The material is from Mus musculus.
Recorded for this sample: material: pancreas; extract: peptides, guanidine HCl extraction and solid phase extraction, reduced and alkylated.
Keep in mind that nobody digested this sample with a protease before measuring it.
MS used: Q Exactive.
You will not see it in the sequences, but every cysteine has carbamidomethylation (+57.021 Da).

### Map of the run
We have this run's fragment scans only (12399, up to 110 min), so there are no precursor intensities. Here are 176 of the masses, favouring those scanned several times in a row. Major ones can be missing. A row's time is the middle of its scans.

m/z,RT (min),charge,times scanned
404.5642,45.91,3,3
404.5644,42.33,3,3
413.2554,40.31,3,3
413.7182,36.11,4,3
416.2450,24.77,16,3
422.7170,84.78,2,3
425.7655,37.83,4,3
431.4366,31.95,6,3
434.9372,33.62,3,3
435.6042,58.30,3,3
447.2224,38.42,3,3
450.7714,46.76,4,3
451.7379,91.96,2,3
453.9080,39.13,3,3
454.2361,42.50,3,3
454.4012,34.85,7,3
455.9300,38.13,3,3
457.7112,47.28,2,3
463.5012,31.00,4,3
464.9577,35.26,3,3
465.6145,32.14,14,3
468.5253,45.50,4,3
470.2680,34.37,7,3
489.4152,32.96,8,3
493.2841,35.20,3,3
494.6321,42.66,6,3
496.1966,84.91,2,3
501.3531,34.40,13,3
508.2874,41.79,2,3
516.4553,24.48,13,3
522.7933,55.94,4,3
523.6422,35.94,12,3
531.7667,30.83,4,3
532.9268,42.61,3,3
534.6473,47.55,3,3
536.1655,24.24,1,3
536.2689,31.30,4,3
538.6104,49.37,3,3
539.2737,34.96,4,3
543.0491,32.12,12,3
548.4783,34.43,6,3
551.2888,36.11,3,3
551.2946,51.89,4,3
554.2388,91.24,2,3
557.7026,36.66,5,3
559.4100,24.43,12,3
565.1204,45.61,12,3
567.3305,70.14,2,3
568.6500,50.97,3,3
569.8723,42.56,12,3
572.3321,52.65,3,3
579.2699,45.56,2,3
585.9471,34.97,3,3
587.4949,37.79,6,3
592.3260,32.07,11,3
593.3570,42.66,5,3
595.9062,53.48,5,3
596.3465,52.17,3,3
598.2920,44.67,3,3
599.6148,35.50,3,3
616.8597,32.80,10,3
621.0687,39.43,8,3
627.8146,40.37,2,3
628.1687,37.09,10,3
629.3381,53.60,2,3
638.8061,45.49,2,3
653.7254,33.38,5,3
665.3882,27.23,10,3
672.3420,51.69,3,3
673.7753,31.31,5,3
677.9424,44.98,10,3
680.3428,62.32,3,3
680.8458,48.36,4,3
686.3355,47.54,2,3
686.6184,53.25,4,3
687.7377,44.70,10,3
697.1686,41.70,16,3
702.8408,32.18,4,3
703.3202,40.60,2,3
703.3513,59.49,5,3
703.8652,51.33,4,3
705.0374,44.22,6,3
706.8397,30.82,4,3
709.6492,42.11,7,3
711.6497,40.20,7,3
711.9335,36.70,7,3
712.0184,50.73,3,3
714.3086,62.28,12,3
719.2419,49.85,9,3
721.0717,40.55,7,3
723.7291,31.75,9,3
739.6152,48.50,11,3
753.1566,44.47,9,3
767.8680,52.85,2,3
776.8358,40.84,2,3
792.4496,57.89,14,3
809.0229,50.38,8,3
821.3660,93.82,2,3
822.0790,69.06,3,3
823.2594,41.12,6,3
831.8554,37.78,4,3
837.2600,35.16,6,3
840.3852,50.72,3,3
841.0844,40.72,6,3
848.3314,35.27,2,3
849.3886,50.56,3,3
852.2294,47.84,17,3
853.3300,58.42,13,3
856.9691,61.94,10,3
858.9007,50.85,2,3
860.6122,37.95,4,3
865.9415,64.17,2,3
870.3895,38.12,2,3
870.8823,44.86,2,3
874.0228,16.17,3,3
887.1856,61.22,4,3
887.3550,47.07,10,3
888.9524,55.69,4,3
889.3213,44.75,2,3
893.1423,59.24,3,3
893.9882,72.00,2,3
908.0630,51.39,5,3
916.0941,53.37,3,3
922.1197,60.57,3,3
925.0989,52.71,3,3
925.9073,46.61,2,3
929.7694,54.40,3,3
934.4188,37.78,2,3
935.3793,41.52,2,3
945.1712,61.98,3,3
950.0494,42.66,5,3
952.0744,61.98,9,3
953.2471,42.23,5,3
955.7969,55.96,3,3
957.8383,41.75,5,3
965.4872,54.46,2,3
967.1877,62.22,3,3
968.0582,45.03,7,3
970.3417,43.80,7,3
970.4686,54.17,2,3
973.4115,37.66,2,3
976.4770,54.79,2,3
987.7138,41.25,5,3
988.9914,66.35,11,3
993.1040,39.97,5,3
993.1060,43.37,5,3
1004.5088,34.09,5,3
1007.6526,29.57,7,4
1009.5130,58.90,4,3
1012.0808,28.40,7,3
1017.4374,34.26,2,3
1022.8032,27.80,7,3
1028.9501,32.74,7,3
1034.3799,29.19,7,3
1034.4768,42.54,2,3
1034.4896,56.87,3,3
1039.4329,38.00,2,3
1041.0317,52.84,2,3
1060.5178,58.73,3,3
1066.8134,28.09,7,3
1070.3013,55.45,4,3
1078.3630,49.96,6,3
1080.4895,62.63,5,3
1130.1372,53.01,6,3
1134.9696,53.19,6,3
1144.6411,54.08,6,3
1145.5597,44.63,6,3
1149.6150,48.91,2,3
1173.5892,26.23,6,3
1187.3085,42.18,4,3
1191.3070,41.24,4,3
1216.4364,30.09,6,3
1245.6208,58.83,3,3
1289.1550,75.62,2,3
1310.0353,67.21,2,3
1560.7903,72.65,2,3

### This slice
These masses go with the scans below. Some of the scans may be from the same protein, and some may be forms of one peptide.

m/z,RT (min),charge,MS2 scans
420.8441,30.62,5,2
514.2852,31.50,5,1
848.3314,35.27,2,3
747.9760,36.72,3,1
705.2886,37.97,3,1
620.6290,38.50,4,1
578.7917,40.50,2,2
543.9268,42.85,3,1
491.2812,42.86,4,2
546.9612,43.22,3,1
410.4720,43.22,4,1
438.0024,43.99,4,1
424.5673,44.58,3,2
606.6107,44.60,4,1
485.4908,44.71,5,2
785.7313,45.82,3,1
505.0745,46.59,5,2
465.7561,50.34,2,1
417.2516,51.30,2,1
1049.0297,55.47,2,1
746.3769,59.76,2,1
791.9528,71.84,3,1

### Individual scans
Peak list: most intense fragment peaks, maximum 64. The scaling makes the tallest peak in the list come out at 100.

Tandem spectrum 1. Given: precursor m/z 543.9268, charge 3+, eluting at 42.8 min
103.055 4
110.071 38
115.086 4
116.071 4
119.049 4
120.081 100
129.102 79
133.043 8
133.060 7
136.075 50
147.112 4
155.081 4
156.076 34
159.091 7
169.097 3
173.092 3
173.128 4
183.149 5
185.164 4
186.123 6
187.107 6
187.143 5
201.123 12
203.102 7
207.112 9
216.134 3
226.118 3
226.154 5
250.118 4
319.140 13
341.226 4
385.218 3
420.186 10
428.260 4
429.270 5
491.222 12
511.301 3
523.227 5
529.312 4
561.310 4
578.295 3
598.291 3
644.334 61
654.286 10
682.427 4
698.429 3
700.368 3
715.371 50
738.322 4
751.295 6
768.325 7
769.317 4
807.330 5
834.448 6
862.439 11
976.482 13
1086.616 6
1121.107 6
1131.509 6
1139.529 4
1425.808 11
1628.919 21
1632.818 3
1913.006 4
Labelled peaks:
120.081 → imm F
644.334 → b(6)
715.371 → b(7)
136.075 → imm Y
110.071 → imm H
156.076 → y(1)
319.140 → y(2)
976.482 → b(9)
201.123 → int. LS
491.222 → y(4)
862.439 → b(8)
420.186 → y(3)
654.286 → y(5)
768.325 → y(6)
834.448 → a(8)
751.295 → y(6)-NH3
428.260 → b(4)
155.081 → int. AT-H2O
529.312 → b(5)
173.128 → int. LS-CO
341.226 → b(3)
511.301 → b(5)-H2O
173.092 → int. AT
Leading candidate: RALSTDAFNYATYH
P(correct): 0.99
From: Carboxypeptidase A1 (Cpa1, Q7TPZ8)

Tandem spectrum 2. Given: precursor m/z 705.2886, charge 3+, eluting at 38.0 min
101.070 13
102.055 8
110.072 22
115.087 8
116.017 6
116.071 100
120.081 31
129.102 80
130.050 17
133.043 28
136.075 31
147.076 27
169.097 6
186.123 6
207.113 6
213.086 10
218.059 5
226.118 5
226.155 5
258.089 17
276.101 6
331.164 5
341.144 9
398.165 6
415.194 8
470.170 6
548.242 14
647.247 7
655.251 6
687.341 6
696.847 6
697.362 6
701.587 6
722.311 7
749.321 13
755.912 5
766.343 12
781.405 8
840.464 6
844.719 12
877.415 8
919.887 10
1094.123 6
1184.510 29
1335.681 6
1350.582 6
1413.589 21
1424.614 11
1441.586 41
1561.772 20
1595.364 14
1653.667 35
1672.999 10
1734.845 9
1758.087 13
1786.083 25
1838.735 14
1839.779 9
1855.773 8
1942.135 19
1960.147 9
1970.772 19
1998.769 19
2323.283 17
Labelled peaks:
116.071 → y(1)
1441.586 → b(11)
1653.667 → b(13)
120.081 → imm F
1184.510 → b(9)
133.043 → imm C(cam)
1413.589 → a(11)
1998.769 → b(16)
258.089 → y(2)-H2O
548.242 → b(4)
1838.735 → b(15)
749.321 → b(6)
101.070 → imm Q
919.887 → b(15) 2+
341.144 → int. PDQ
102.055 → imm E
877.415 → b(7)
398.165 → int. PDQG
276.101 → y(2)
655.251 → y(6)-H2O
470.170 → int. PCPD
Leading candidate: RDFESNKCFPCPDQGCP
P(correct): 0.99
From: Inactive pancreatic lipase-related protein 1 (Pnliprp1, Q5BKQ4)

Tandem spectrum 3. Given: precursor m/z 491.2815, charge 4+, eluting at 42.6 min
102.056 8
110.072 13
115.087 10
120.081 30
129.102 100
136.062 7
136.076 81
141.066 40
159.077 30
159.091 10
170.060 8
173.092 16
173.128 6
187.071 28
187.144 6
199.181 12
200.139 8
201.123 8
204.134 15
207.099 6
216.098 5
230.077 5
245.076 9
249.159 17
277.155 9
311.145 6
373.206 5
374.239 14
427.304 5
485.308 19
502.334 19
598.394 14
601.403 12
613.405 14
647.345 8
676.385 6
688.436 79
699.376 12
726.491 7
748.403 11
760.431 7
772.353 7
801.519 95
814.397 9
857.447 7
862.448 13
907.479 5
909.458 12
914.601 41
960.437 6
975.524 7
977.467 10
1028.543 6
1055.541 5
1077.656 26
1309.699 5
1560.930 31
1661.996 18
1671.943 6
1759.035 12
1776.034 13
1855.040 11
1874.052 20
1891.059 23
Labelled peaks:
801.519 → y(8)
136.076 → imm Y
688.436 → y(7)
914.601 → y(9)
159.077 → a(2)
187.071 → b(2)
1077.656 → y(10)
1891.059 → y(18)
1874.052 → y(18)-NH3
502.334 → y(5)
485.308 → y(5)-NH3
1661.996 → y(16)
249.159 → int. LY-CO
204.134 → y(2)
374.239 → y(4)
1776.034 → y(17)
601.403 → y(6)
277.155 → int. LY
200.139 → int. AK
201.123 → int. IS
772.353 → b(8)
173.128 → int. IS-CO
216.098 → int. NT
230.077 → int. DN
427.304 → int. KGIK
Leading candidate: ADNTGAKNLYIISVKGIKG
P(correct): 0.99
From: Large ribosomal subunit protein uL14 (Rpl23, P62830)

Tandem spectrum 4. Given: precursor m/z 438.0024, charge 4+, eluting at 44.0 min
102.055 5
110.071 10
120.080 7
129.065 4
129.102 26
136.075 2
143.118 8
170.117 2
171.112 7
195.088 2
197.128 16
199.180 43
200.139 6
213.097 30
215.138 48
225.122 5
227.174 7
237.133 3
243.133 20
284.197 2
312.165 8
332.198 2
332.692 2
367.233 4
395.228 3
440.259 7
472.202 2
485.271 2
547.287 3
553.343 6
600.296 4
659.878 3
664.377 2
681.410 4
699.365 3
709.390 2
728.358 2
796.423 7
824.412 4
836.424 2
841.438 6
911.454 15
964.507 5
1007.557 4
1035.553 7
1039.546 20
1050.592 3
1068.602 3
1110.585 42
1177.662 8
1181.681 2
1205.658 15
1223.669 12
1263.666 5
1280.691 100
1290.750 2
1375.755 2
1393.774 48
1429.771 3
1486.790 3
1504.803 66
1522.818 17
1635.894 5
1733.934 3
Labelled peaks:
1280.691 → y(12)
1504.803 → y(14)-H2O
1393.774 → y(13)
215.138 → int. IE-CO
199.180 → a(2)
1110.585 → y(10)
213.097 → y(2)
243.133 → int. IE
1039.546 → y(9)
1522.818 → y(14)
911.454 → y(8)
1205.658 → y(11)-H2O
1223.669 → y(11)
110.071 → imm H
312.165 → y(3)
143.118 → int. IG-CO
440.259 → y(4)
796.423 → y(7)
227.174 → b(2)
171.112 → int. IG
553.343 → y(5)
200.139 → int. AK
225.122 → int. IE-H2O
1635.894 → y(15)
1263.666 → y(12)-NH3
102.055 → imm E
237.133 → int. VH
547.287 → y(10)-NH3 2+
332.692 → y(6)-NH3 2+
485.271 → int. DQLK
664.377 → y(6)-NH3
284.197 → int. IGL
195.088 → y(2)-H2O
472.202 → int. DDQL
1375.755 → y(13)-H2O
Leading candidate: LIEIGLAKDDQLKVHG
P(correct): 0.99
From: Eukaryotic translation initiation factor 1 (Eif1, P48024)

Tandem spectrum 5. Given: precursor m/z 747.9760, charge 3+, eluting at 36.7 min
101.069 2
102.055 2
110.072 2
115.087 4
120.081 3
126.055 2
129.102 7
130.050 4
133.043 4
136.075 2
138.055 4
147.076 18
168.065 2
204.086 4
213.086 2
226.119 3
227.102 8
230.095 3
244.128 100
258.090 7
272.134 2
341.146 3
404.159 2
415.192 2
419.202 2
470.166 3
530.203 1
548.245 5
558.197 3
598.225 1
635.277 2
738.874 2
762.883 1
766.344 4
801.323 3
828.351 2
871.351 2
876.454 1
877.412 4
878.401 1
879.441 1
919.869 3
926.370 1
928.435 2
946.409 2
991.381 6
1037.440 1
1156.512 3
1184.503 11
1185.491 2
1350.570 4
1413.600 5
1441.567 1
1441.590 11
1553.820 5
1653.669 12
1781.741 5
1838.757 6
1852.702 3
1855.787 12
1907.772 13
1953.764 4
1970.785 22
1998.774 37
Relative to scan 2, this peptide measures about 128.06 Da heavier. Shared peaks include that scan's b(4), b(7), b(9), b(11), b(13), b(15), b(15) 2+ and b(16). Shifted by that mass: that scan's y(1) to 244.128 (y(2) here), y(2) to 404.159 (y(3) here).
Labelled peaks:
244.128 → y(2)
1998.774 → b(16)
1970.785 → y(16)
147.076 → y(1)
1653.669 → b(13)
1184.503 → b(9)
1441.590 → b(11)
227.102 → y(2)-NH3
258.090 → int. PC
1838.757 → b(15)
991.381 → b(16)-NH3 2+
548.245 → b(4)
1781.741 → b(14)
1413.600 → a(11)
133.043 → imm C(cam)
130.050 → y(1)-NH3
877.412 → b(7)
1953.764 → y(16)-NH3
230.095 → int. PC-CO
226.119 → y(2)-H2O
120.081 → imm F
558.197 → int. PDQGC
470.166 → int. PCPD
801.323 → y(7)
919.869 → b(15) 2+
341.146 → int. PDQ
1156.512 → a(9)
272.134 → b(2)
404.159 → y(3)
635.277 → b(5)
213.086 → int. PD
419.202 → b(3)
102.055 → imm E
1037.440 → b(8)
598.225 → int. PCPDQ
Leading candidate: RDFESNKCFPCPDQGCPQ
P(correct): 0.99
From: Inactive pancreatic lipase-related protein 1 (Pnliprp1, Q5BKQ4)

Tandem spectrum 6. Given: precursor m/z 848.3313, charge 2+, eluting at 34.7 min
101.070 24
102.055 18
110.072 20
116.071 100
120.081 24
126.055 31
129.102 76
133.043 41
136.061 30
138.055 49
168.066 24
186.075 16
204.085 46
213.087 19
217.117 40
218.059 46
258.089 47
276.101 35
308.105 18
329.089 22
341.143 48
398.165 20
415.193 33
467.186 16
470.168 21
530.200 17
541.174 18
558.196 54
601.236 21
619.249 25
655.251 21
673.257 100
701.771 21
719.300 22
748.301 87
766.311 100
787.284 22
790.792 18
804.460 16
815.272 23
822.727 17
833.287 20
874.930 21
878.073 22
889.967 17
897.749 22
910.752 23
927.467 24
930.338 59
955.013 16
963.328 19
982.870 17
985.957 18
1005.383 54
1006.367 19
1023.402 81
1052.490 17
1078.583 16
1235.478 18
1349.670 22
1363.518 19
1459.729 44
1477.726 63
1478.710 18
Against scan 2, this peptide measures about 418.20 Da lighter. Shared peaks include that scan's y(1) and y(2). Shifted by that mass: scan 2's b(9) to 766.311 (b(6) here), b(11) to 1023.402 (b(8) here), b(13) to 1235.478 (b(10) here).
Labelled peaks:
673.257 → y(6)
116.071 → y(1)
766.311 → b(6)
748.301 → b(6)-H2O
1023.402 → b(8)
930.338 → y(8)
1005.383 → b(8)-H2O
558.196 → y(5)-H2O
341.143 → int. PDQ
258.089 → y(2)-H2O
218.059 → int. GC
133.043 → imm C(cam)
276.101 → y(2)
619.249 → b(5)
120.081 → imm F
101.070 → imm Q
815.272 → y(7)-H2O
601.236 → b(5)-H2O
470.168 → int. PCPD
655.251 → y(6)-H2O
701.771 → b(12)-H2O 2+
398.165 → int. PDQG
833.287 → y(7)
1363.518 → b(11)
1006.367 → b(8)-NH3
213.087 → int. PD
1235.478 → b(10)
308.105 → int. CF
102.055 → a(1)
790.792 → b(13) 2+
Leading candidate: ESNKCFPCPDQGCP
P(correct): 0.99
From: Inactive pancreatic lipase-related protein 1 (Pnliprp1, Q5BKQ4)

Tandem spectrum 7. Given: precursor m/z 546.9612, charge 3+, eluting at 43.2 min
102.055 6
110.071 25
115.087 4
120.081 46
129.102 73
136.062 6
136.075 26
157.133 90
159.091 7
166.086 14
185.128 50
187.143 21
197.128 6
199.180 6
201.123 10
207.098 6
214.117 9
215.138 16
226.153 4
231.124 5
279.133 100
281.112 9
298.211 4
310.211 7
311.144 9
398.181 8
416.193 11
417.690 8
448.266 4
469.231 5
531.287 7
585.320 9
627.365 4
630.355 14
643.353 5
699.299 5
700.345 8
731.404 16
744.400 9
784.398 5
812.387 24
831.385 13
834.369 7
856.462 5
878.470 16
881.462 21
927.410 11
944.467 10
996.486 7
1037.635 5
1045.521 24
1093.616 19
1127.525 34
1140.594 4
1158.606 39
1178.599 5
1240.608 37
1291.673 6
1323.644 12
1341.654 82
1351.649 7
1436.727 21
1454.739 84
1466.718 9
Labelled peaks:
279.133 → y(2)
157.133 → a(2)
1454.739 → y(12)
1341.654 → y(11)
185.128 → b(2)
1240.608 → y(10)
1127.525 → y(9)
136.075 → imm Y
110.071 → imm H
881.462 → y(7)
1436.727 → y(12)-H2O
187.143 → int. LT-CO
215.138 → int. LT
1323.644 → y(11)-H2O
416.193 → y(3)
201.123 → int. TV
744.400 → y(6)
398.181 → y(3)-H2O
996.486 → y(8)
197.128 → int. LT-H2O
643.353 → y(5)
298.211 → b(3)
Leading candidate: ALLTIMDHTVKHPY
P(correct): 0.99
From: Carboxypeptidase A1 (Cpa1, Q7TPZ8)

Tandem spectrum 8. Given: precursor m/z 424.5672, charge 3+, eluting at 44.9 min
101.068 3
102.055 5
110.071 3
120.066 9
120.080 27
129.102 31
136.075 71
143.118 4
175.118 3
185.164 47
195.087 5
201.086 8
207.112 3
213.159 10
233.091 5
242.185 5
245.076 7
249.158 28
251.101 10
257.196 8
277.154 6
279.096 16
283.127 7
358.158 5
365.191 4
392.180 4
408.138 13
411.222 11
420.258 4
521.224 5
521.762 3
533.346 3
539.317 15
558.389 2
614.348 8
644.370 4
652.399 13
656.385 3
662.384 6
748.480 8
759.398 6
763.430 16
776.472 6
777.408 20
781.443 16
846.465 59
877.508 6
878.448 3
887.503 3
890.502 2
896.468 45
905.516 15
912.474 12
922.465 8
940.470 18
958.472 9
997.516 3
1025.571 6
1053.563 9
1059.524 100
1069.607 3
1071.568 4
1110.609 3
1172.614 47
Labelled peaks:
1059.524 → y(8)
136.075 → imm Y
1172.614 → y(9)
185.164 → a(2)
896.468 → y(7)
249.158 → int. LY-CO
279.096 → int. YD
763.430 → y(6)-H2O
781.443 → y(6)
539.317 → y(4)
408.138 → int. YDE
652.399 → y(5)
411.222 → y(3)
251.101 → int. YD-CO
213.159 → b(2)
120.066 → y(1)
257.196 → int. KK
245.076 → int. DE
283.127 → y(2)
277.154 → int. LY
242.185 → int. IK
102.055 → y(1)-H2O
521.224 → int. LYDE
358.158 → int. DEI
420.258 → int. KKY
392.180 → int. LYD
533.346 → int. IKKY
Leading candidate: VLYDEIKKYT
P(correct): 0.90

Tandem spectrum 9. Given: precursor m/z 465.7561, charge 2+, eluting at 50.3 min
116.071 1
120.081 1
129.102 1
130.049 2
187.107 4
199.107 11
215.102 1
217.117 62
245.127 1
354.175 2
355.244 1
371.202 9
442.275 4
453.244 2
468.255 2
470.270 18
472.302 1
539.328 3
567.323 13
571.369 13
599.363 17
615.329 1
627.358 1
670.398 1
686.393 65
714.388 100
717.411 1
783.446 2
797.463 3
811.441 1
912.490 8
Labelled peaks:
714.388 → b(6)
686.393 → a(6)
217.117 → y(2)
470.270 → b(4)
567.323 → b(5)
199.107 → y(2)-H2O
371.202 → b(3)
442.275 → a(4)
187.107 → a(2)
797.463 → y(7)-H2O
539.328 → a(5)
354.175 → b(3)-NH3
453.244 → b(4)-NH3
783.446 → a(7)
811.441 → b(7)
215.102 → b(2)
120.081 → imm F
355.244 → int. VRV
245.127 → int. PF
Leading candidate: DVRVPFPT
P(correct): 0.99
From: Carboxypeptidase A1 (Cpa1, Q7TPZ8)

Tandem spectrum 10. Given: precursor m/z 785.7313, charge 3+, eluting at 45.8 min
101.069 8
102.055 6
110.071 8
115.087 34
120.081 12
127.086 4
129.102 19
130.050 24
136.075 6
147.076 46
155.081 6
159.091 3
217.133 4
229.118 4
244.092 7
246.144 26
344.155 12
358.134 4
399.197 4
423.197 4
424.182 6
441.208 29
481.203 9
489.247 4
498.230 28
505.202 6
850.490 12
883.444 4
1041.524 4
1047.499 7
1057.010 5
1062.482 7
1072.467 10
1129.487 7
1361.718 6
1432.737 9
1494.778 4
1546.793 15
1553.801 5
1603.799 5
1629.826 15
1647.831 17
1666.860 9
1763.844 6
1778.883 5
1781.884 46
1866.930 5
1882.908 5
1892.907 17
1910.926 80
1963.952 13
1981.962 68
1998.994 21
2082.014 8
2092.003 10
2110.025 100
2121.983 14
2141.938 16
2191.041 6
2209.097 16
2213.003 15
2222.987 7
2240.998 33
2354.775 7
Labelled peaks:
2110.025 → b(19)
1910.926 → b(17)
1981.962 → b(18)
1781.884 → b(16)
147.076 → y(1)
246.144 → y(2)
130.050 → y(1)-NH3
1892.907 → b(17)-H2O
2209.097 → b(20)
1963.952 → b(18)-H2O
120.081 → imm F
2092.003 → b(19)-H2O
1666.860 → b(15)
110.071 → imm H
244.092 → b(2)
505.202 → b(4)
102.055 → imm E
1494.778 → b(13)
358.134 → b(3)
229.118 → y(2)-NH3
Leading candidate: NENFVGHQVLRISATDEAQVQ
P(correct): 0.99
From: Carboxypeptidase A1 (Cpa1, Q7TPZ8)

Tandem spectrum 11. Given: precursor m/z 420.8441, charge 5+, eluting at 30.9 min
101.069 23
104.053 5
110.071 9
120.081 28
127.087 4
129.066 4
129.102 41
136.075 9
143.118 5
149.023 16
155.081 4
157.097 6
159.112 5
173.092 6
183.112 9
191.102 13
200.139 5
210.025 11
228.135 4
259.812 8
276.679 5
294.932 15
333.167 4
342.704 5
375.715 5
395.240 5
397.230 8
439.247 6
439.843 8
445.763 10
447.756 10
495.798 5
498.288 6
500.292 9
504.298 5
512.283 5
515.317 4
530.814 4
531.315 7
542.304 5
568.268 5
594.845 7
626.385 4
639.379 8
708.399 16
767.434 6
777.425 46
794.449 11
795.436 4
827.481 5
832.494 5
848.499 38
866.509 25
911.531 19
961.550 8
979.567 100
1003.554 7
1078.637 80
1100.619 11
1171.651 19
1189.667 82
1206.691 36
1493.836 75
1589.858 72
Labelled peaks:
979.567 → y(9)
1189.667 → y(11)-NH3
1078.637 → y(10)
777.425 → b(8)-H2O
1206.691 → y(11)
120.081 → imm F
101.069 → imm Q
708.399 → b(7)
191.102 → y(2)
447.756 → b(9) 2+
639.379 → y(18) 3+
961.550 → y(9)-H2O
594.845 → y(11)-H2O 2+
173.092 → y(2)-H2O
439.247 → b(9)-NH3 2+
157.097 → b(3) 2+
832.494 → y(8)
200.139 → int. VQ-CO
530.814 → y(10)-H2O 2+
127.087 → int. GP-CO
228.135 → int. VQ
795.436 → b(8)
155.081 → int. GP
Leading candidate: PSKGPLQSVQVFGRKKTATA
P(correct): 0.90
From: Small ribosomal subunit protein uS9 (Rps16, P14131)

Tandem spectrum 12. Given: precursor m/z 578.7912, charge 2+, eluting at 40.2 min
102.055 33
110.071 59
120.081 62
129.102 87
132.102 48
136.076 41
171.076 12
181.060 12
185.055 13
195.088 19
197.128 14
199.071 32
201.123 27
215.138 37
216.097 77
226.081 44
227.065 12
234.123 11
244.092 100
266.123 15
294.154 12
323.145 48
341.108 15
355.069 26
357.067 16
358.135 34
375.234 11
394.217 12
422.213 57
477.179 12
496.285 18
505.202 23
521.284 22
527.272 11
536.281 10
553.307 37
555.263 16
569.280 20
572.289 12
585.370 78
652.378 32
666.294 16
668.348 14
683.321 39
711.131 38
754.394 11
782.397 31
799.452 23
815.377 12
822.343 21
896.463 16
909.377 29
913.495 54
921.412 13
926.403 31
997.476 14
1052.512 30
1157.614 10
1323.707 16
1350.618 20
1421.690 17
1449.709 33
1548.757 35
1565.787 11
Against scan 10, the neutral mass is about 1198.60 Da lighter. Shared peaks include scan 10's b(2), b(3) and b(4).
Labelled peaks:
244.092 → b(2)
216.097 → a(2)
120.081 → imm F
110.071 → imm H
422.213 → int. VGHQ
913.495 → y(8)
132.102 → y(1)
323.145 → int. GHQ
226.081 → b(2)-H2O
553.307 → y(5)
358.135 → b(3)
102.055 → imm E
652.378 → y(6)
926.403 → b(8)
909.377 → b(8)-NH3
505.202 → b(4)
799.452 → y(7)
496.285 → y(4)
896.463 → y(8)-NH3
341.108 → b(3)-NH3
294.154 → int. VGH
227.065 → b(2)-NH3
536.281 → y(5)-NH3
Leading candidate: NENFVGHQVL
P(correct): 0.99
From: Carboxypeptidase A1 (Cpa1, Q7TPZ8)

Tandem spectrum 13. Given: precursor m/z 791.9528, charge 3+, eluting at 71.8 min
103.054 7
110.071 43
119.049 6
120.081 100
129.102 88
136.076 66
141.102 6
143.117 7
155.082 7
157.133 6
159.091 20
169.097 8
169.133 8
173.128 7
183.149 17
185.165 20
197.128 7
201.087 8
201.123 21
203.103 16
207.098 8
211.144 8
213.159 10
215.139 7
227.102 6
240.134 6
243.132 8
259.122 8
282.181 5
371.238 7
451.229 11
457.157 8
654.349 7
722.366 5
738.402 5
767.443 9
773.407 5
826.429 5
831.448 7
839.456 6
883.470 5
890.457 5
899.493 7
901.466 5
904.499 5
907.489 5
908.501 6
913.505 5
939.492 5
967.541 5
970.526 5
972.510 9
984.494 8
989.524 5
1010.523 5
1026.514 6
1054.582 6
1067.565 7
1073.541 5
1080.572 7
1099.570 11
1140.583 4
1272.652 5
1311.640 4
Labelled peaks: no ion series assigned
Leading candidate: unknown

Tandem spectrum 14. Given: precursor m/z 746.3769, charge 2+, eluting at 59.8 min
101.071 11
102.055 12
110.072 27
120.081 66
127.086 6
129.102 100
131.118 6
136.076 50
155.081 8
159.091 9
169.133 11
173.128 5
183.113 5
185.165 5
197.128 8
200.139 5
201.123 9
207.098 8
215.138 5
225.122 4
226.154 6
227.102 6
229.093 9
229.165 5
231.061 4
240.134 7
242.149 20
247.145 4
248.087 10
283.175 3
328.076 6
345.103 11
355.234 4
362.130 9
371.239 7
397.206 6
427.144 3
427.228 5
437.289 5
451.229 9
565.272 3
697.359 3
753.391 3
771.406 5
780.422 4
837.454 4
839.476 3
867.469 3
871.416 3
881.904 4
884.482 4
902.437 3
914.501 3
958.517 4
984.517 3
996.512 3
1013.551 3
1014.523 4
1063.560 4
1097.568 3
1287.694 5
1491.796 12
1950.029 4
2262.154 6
Labelled peaks:
120.081 → imm F
242.149 → b(2)
101.071 → imm Q
345.103 → y(3)-NH3
248.087 → y(2)
362.130 → y(3)
229.093 → int. GNG
771.406 → b(8)
225.122 → b(2)-NH3
355.234 → b(3)
231.061 → y(2)-NH3
884.482 → b(9)
1014.523 → b(10)-NH3
753.391 → b(8)-H2O
Leading candidate: LQLSTGNGLFVNND
P(correct): 0.90
From: Alpha-1-antitrypsin 1-2 (Serpina1b, P22599) (or a close relative)

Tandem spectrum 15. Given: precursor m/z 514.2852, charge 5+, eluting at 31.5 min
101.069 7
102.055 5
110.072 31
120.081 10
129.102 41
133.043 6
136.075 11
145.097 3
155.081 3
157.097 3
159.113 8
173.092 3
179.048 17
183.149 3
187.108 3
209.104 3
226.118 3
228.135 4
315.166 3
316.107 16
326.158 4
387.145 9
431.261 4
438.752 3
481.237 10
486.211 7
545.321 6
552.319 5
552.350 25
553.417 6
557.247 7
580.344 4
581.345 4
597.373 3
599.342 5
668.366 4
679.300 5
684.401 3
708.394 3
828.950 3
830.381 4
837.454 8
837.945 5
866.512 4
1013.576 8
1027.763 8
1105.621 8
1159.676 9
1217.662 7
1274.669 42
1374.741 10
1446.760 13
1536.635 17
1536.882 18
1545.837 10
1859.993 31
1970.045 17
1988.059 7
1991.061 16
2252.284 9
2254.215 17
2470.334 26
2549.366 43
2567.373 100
Against scan 11, the neutral mass is about 467.21 Da heavier. The peaks in common include scan 11's b(3) 2+. Shifted by that mass: scan 11's y(9) to 1446.760 (y(13) here), y(10) to 1545.837 (y(14) here).
Labelled peaks:
2567.373 → prec
1859.993 → y(17)
110.072 → imm H
2470.334 → y(23)
552.350 → a(6)
1970.045 → y(18)-H2O
179.048 → y(1)
316.107 → y(2)
1446.760 → y(13)
1545.837 → y(14)
120.081 → imm F
2252.284 → b(22)
387.145 → y(3)
837.454 → y(15) 2+
1988.059 → y(18)
101.069 → imm Q
557.247 → y(5)
486.211 → y(4)
133.043 → imm C(cam)
552.319 → b(11)-H2O 2+
580.344 → b(6)
830.381 → y(8)
157.097 → b(3) 2+
315.166 → int. QSV
438.752 → b(9)-H2O 2+
Leading candidate: PSKGPLQSVQVFGRKKTATAVAHC
P(correct): 0.99
From: Small ribosomal subunit protein uS9 (Rps16, P14131)

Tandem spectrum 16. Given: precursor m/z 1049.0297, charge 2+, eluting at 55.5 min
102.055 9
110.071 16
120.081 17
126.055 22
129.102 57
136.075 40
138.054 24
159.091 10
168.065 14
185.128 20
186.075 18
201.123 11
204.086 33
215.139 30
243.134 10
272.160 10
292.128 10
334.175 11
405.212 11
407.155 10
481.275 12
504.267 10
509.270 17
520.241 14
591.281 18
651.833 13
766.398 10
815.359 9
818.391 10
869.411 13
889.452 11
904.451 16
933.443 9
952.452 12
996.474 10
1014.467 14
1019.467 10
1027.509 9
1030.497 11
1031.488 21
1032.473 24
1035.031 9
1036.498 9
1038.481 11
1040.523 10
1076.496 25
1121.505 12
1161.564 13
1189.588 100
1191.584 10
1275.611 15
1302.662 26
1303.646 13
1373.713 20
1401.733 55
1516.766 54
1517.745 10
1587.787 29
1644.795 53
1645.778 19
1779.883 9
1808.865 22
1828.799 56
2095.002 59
Labelled peaks:
1189.588 → b(13)
1401.733 → b(15)
1516.766 → b(16)
1644.795 → b(18)
136.075 → imm Y
1587.787 → b(17)
1302.662 → b(14)
1076.496 → b(12)
904.451 → b(19) 2+
651.833 → b(14) 2+
201.123 → b(2)
334.175 → int. GYL
405.212 → int. AGYL
818.391 → b(8)
1019.467 → b(11)
407.155 → int. DAGY
272.160 → y(3)-H2O
292.128 → int. AGY
1040.523 → prec-NH3 2+
Leading candidate: LSDRSASTSGGGILVDAGYLAS
P(correct): 0.99
From: Carbonyl reductase [NADPH] 2 (Cbr2, P08074)

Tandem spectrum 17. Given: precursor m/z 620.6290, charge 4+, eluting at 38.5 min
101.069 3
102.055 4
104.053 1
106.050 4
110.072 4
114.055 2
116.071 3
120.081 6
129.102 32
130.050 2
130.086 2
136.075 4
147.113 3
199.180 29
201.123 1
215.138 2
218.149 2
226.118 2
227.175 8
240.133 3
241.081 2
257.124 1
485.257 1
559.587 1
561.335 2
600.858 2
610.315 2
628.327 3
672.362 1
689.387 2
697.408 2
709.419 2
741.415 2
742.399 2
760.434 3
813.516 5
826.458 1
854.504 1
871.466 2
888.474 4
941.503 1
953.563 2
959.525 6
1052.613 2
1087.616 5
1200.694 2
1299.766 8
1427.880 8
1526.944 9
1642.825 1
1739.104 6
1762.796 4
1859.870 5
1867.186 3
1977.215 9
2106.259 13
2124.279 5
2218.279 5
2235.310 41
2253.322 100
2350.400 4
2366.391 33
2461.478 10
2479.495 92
Labelled peaks:
2253.322 → y(20)
2479.495 → prec
2235.310 → y(20)-H2O
2366.391 → y(21)
129.102 → y(1)-H2O
199.180 → a(2)
2106.259 → y(19)-H2O
1526.944 → y(14)
1977.215 → y(18)-H2O
1299.766 → y(12)
1427.880 → y(13)
227.175 → b(2)
959.525 → y(9)
1739.104 → y(16)
2124.279 → y(19)
813.516 → y(15) 2+
1087.616 → y(10)
888.474 → y(8)
102.055 → imm E
760.434 → y(7)
1867.186 → y(17)
147.113 → y(1)
561.335 → y(5)
600.858 → y(11) 2+
689.387 → y(6)
218.149 → y(2)
953.563 → b(8)
741.415 → b(6)
130.086 → y(1)-NH3
871.466 → y(8)-NH3
1200.694 → y(11)
485.257 → b(4)
941.503 → y(9)-H2O
672.362 → y(6)-NH3
854.504 → b(7)
201.123 → y(2)-NH3
Leading candidate: LIEEQKIVVKVLKAQAQSQKAK
P(correct): 0.99
From: Large ribosomal subunit protein eL34 (Rpl34, Q9D1R9)

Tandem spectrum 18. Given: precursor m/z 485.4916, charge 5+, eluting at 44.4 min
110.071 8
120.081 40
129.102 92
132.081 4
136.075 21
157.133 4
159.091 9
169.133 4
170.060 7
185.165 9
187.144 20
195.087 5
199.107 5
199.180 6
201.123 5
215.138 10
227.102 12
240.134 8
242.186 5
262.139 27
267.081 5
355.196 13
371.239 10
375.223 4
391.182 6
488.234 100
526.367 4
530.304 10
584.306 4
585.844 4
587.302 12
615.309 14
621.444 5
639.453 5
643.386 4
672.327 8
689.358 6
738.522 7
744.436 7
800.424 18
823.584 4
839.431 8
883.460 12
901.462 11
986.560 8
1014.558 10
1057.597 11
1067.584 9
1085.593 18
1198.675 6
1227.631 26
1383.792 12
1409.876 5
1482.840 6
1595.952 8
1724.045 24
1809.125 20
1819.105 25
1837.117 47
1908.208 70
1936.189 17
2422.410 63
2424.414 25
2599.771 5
Labelled peaks:
488.234 → y(4)
1837.117 → b(17)
262.139 → y(2)
1819.105 → b(17)-H2O
1724.045 → b(16)
187.144 → a(2)
1809.125 → y(17)
1085.593 → b(10)
800.424 → b(7)
1936.189 → b(18)
615.309 → b(5)
355.196 → int. PEK
587.302 → y(5)
883.460 → b(8)-H2O
227.102 → int. PE
1383.792 → b(13)
1057.597 → a(10)
215.138 → b(2)
1014.558 → b(9)
371.239 → b(3)
1067.584 → b(10)-H2O
672.327 → b(6)
1595.952 → b(15)
986.560 → a(9)
1198.675 → b(11)
391.182 → y(3)
242.186 → int. LK
199.107 → int. PE-CO
1409.876 → y(13)
Leading candidate: TLRDEGKTIAIGKVLKLVPEKD
P(correct): 0.99
From: Eukaryotic peptide chain release factor GTP-binding subunit ERF3B (Gspt2, Q149F3) (or a close relative)

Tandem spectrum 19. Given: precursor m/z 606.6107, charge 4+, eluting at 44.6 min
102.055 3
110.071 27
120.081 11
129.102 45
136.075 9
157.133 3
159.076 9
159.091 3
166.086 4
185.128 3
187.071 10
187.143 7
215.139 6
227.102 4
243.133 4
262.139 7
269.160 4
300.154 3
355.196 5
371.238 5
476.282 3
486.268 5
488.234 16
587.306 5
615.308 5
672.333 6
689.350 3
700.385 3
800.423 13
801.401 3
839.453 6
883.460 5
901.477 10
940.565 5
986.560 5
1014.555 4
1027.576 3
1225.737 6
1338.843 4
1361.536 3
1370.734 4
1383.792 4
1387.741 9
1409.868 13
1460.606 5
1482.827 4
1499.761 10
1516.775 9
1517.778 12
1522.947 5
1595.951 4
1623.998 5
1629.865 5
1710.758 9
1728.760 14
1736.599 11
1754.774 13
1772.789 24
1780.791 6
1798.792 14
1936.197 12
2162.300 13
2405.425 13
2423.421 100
The same neutral mass as scan 18, in a different charge state and at about the same time. Shared peaks include scan 18's b(9), b(13), b(15), b(18), y(2), y(4), y(5) and y(13).
Labelled peaks:
2423.421 → prec
488.234 → y(4)
800.423 → b(7)
1409.868 → y(13)
2162.300 → b(20)
1936.197 → b(18)
901.477 → b(8)
187.143 → a(2)
262.139 → y(2)
1225.737 → y(11)
672.333 → b(6)
215.139 → b(2)
355.196 → int. PEK
1522.947 → y(14)
1623.998 → y(15)
486.268 → b(4)
371.238 → b(3)
587.306 → y(5)
883.460 → b(8)-H2O
986.560 → a(9)
615.308 → b(5)
1014.555 → b(9)
1383.792 → b(13)
1338.843 → y(12)
1595.951 → b(15)
102.055 → imm E
700.385 → y(6)
Leading candidate: TLRDEGKTIAIGKVLKLVPEKD
P(correct): 0.99
From: Eukaryotic peptide chain release factor GTP-binding subunit ERF3B (Gspt2, Q149F3) (or a close relative)

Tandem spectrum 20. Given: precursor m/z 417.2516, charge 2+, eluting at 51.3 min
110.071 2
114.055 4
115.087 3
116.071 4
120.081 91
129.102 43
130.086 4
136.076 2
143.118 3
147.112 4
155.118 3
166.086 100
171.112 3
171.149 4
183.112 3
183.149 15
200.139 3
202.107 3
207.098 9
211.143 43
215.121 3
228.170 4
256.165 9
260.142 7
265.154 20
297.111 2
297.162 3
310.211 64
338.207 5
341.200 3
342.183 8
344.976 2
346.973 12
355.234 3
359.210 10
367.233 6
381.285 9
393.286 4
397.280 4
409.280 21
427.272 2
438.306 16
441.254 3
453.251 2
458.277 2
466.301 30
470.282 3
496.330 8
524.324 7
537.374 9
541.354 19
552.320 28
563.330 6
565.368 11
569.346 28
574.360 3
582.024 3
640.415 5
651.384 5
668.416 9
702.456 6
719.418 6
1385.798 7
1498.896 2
Labelled peaks:
166.086 → y(1)
120.081 → imm F
310.211 → int. PLV
569.346 → b(5)
552.320 → b(5)-NH3
409.280 → int. PLVV
265.154 → y(2)
541.354 → a(5)
438.306 → int. KPLV
668.416 → b(6)
260.142 → b(2)
702.456 → y(6)
651.384 → b(6)-NH3
574.360 → y(5)
470.282 → b(4)
453.251 → b(4)-NH3
Leading candidate: MKPLVVF
P(correct): 0.80

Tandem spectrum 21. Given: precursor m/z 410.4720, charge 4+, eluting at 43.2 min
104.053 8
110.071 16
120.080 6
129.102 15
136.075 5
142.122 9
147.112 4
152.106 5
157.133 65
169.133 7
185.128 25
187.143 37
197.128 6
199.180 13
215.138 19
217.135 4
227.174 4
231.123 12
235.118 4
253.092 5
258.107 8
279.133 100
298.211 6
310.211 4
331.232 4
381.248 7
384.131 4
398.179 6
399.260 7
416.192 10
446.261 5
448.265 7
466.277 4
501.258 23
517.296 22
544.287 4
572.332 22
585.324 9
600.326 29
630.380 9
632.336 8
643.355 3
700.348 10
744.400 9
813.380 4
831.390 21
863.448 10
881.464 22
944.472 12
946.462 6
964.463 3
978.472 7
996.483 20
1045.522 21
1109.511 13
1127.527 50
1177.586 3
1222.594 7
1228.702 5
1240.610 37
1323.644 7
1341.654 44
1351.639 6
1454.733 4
Same neutral mass as scan 7, in a different charge state and at about the same time. Recurring here: scan 7's y(5), y(6), y(7), y(8), y(9), y(10), y(11) and y(12).
Labelled peaks:
279.133 → y(2)
157.133 → a(2)
1127.527 → y(9)
1341.654 → y(11)
187.143 → int. LT-CO
1240.610 → y(10)
185.128 → b(2)
881.464 → y(7)
996.483 → y(8)
215.138 → int. LT
110.071 → imm H
1109.511 → y(9)-H2O
199.180 → int. LL-CO
416.192 → y(3)
863.448 → y(7)-H2O
744.400 → y(6)
104.053 → imm M
1323.644 → y(11)-H2O
399.260 → b(4)
381.248 → b(4)-H2O
978.472 → y(8)-H2O
1222.594 → y(10)-H2O
197.128 → int. LT-H2O
298.211 → b(3)
398.179 → y(3)-H2O
136.075 → imm Y
253.092 → int. DH
544.287 → y(4)
235.118 → int. HP
384.131 → int. MDH
227.174 → int. LL
1454.733 → y(12)
466.277 → int. HTVK
643.355 → y(5)
Leading candidate: ALLTIMDHTVKHPY
P(correct): 0.99
From: Carboxypeptidase A1 (Cpa1, Q7TPZ8)

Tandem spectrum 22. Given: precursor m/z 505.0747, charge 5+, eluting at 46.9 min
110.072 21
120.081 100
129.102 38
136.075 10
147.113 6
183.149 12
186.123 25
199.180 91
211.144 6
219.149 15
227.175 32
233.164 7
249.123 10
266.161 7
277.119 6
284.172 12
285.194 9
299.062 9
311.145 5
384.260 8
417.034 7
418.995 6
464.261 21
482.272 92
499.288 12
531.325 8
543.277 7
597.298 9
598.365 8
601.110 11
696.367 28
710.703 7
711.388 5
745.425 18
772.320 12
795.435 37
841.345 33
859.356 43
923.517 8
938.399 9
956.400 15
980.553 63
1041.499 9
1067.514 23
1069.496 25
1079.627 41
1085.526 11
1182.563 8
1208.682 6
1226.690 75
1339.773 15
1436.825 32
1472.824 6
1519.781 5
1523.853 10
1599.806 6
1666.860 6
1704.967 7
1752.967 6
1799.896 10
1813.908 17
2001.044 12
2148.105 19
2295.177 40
Labelled peaks:
120.081 → imm F
482.272 → y(4)
199.180 → a(2)
1226.690 → y(11)
980.553 → y(9)
1079.627 → y(10)
2295.177 → y(20)
129.102 → y(1)-H2O
795.435 → y(7)
227.175 → b(2)
1436.825 → y(13)
696.367 → y(6)
186.123 → int. GK
1067.514 → b(9)-H2O
464.261 → y(4)-H2O
110.072 → imm H
2148.105 → y(19)
1339.773 → y(12)
284.172 → y(2)
183.149 → int. PI-CO
2001.044 → y(18)-H2O
1085.526 → b(9)
249.123 → int. FE-CO
1523.853 → y(14)
597.298 → y(5)
285.194 → int. VGK
384.260 → int. VGKV
266.161 → y(2)-H2O
211.144 → int. PI
1208.682 → y(11)-H2O
1752.967 → y(16)
277.119 → int. FE
147.113 → y(1)
Leading candidate: IIFEEHTQSPIFVGKVVDPTHK
P(correct): 0.99
From: Alpha-1-antitrypsin 1-2 (Serpina1b, P22599) (or a close relative)

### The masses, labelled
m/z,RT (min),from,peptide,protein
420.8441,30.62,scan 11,PSKGPLQSVQVFGRKKTATA,Rps16
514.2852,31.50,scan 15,PSKGPLQSVQVFGRKKTATAVAHC,Rps16
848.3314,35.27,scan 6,ESNKCFPCPDQGCP,Pnliprp1
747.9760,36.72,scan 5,RDFESNKCFPCPDQGCPQ,Pnliprp1
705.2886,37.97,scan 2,RDFESNKCFPCPDQGCP,Pnliprp1
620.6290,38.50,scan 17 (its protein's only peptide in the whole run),LIEEQKIVVKVLKAQAQSQKAK,Rpl34 (rests on one peptide)
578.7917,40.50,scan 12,NENFVGHQVL,Cpa1
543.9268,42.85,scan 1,RALSTDAFNYATYH,Cpa1
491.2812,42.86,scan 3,ADNTGAKNLYIISVKGIKG,Rpl23
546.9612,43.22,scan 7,ALLTIMDHTVKHPY,Cpa1
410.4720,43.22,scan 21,ALLTIMDHTVKHPY,Cpa1
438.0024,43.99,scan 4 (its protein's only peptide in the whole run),LIEIGLAKDDQLKVHG,Eif1 (rests on one peptide)
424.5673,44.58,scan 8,VLYDEIKKYT,-
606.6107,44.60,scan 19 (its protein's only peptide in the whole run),TLRDEGKTIAIGKVLKLVPEKD,Gspt2 (or a close relative) (rests on one peptide)
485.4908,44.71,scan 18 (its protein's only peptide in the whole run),TLRDEGKTIAIGKVLKLVPEKD,Gspt2 (or a close relative) (rests on one peptide)
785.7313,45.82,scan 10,NENFVGHQVLRISATDEAQVQ,Cpa1
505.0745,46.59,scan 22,IIFEEHTQSPIFVGKVVDPTHK,Serpina1b (or a close relative)
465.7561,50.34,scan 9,DVRVPFPT,Cpa1
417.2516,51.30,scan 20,MKPLVVF (uncertain),-
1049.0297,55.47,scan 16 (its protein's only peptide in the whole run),LSDRSASTSGGGILVDAGYLAS,Cbr2 (rests on one peptide)
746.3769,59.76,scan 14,LQLSTGNGLFVNND,Serpina1b (or a close relative)
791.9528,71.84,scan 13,unlabelled,-

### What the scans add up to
- Scans 1, 7, 9, 10, 12 and 21: 5 peptides of Carboxypeptidase A1 (Cpa1, Q7TPZ8). These scans cover residues 17-37, 64-71, 110-123 and 406-419 of its 419 residues.
- Scans 2, 5 and 6: 3 peptides of Inactive pancreatic lipase-related protein 1 (Pnliprp1, Q5BKQ4). These scans cover residues 307-324 of its 473 residues.
- Scans 11 and 15: 2 peptides of Small ribosomal subunit protein uS9 (Rps16, P14131). These scans cover residues 2-25 of its 146 residues.
- Scans 14 and 22: 2 peptides of Alpha-1-antitrypsin 1-2 (Serpina1b, P22599). These scans cover residues 128-141 and 392-413 of its 413 residues. Each could also come from a close relative.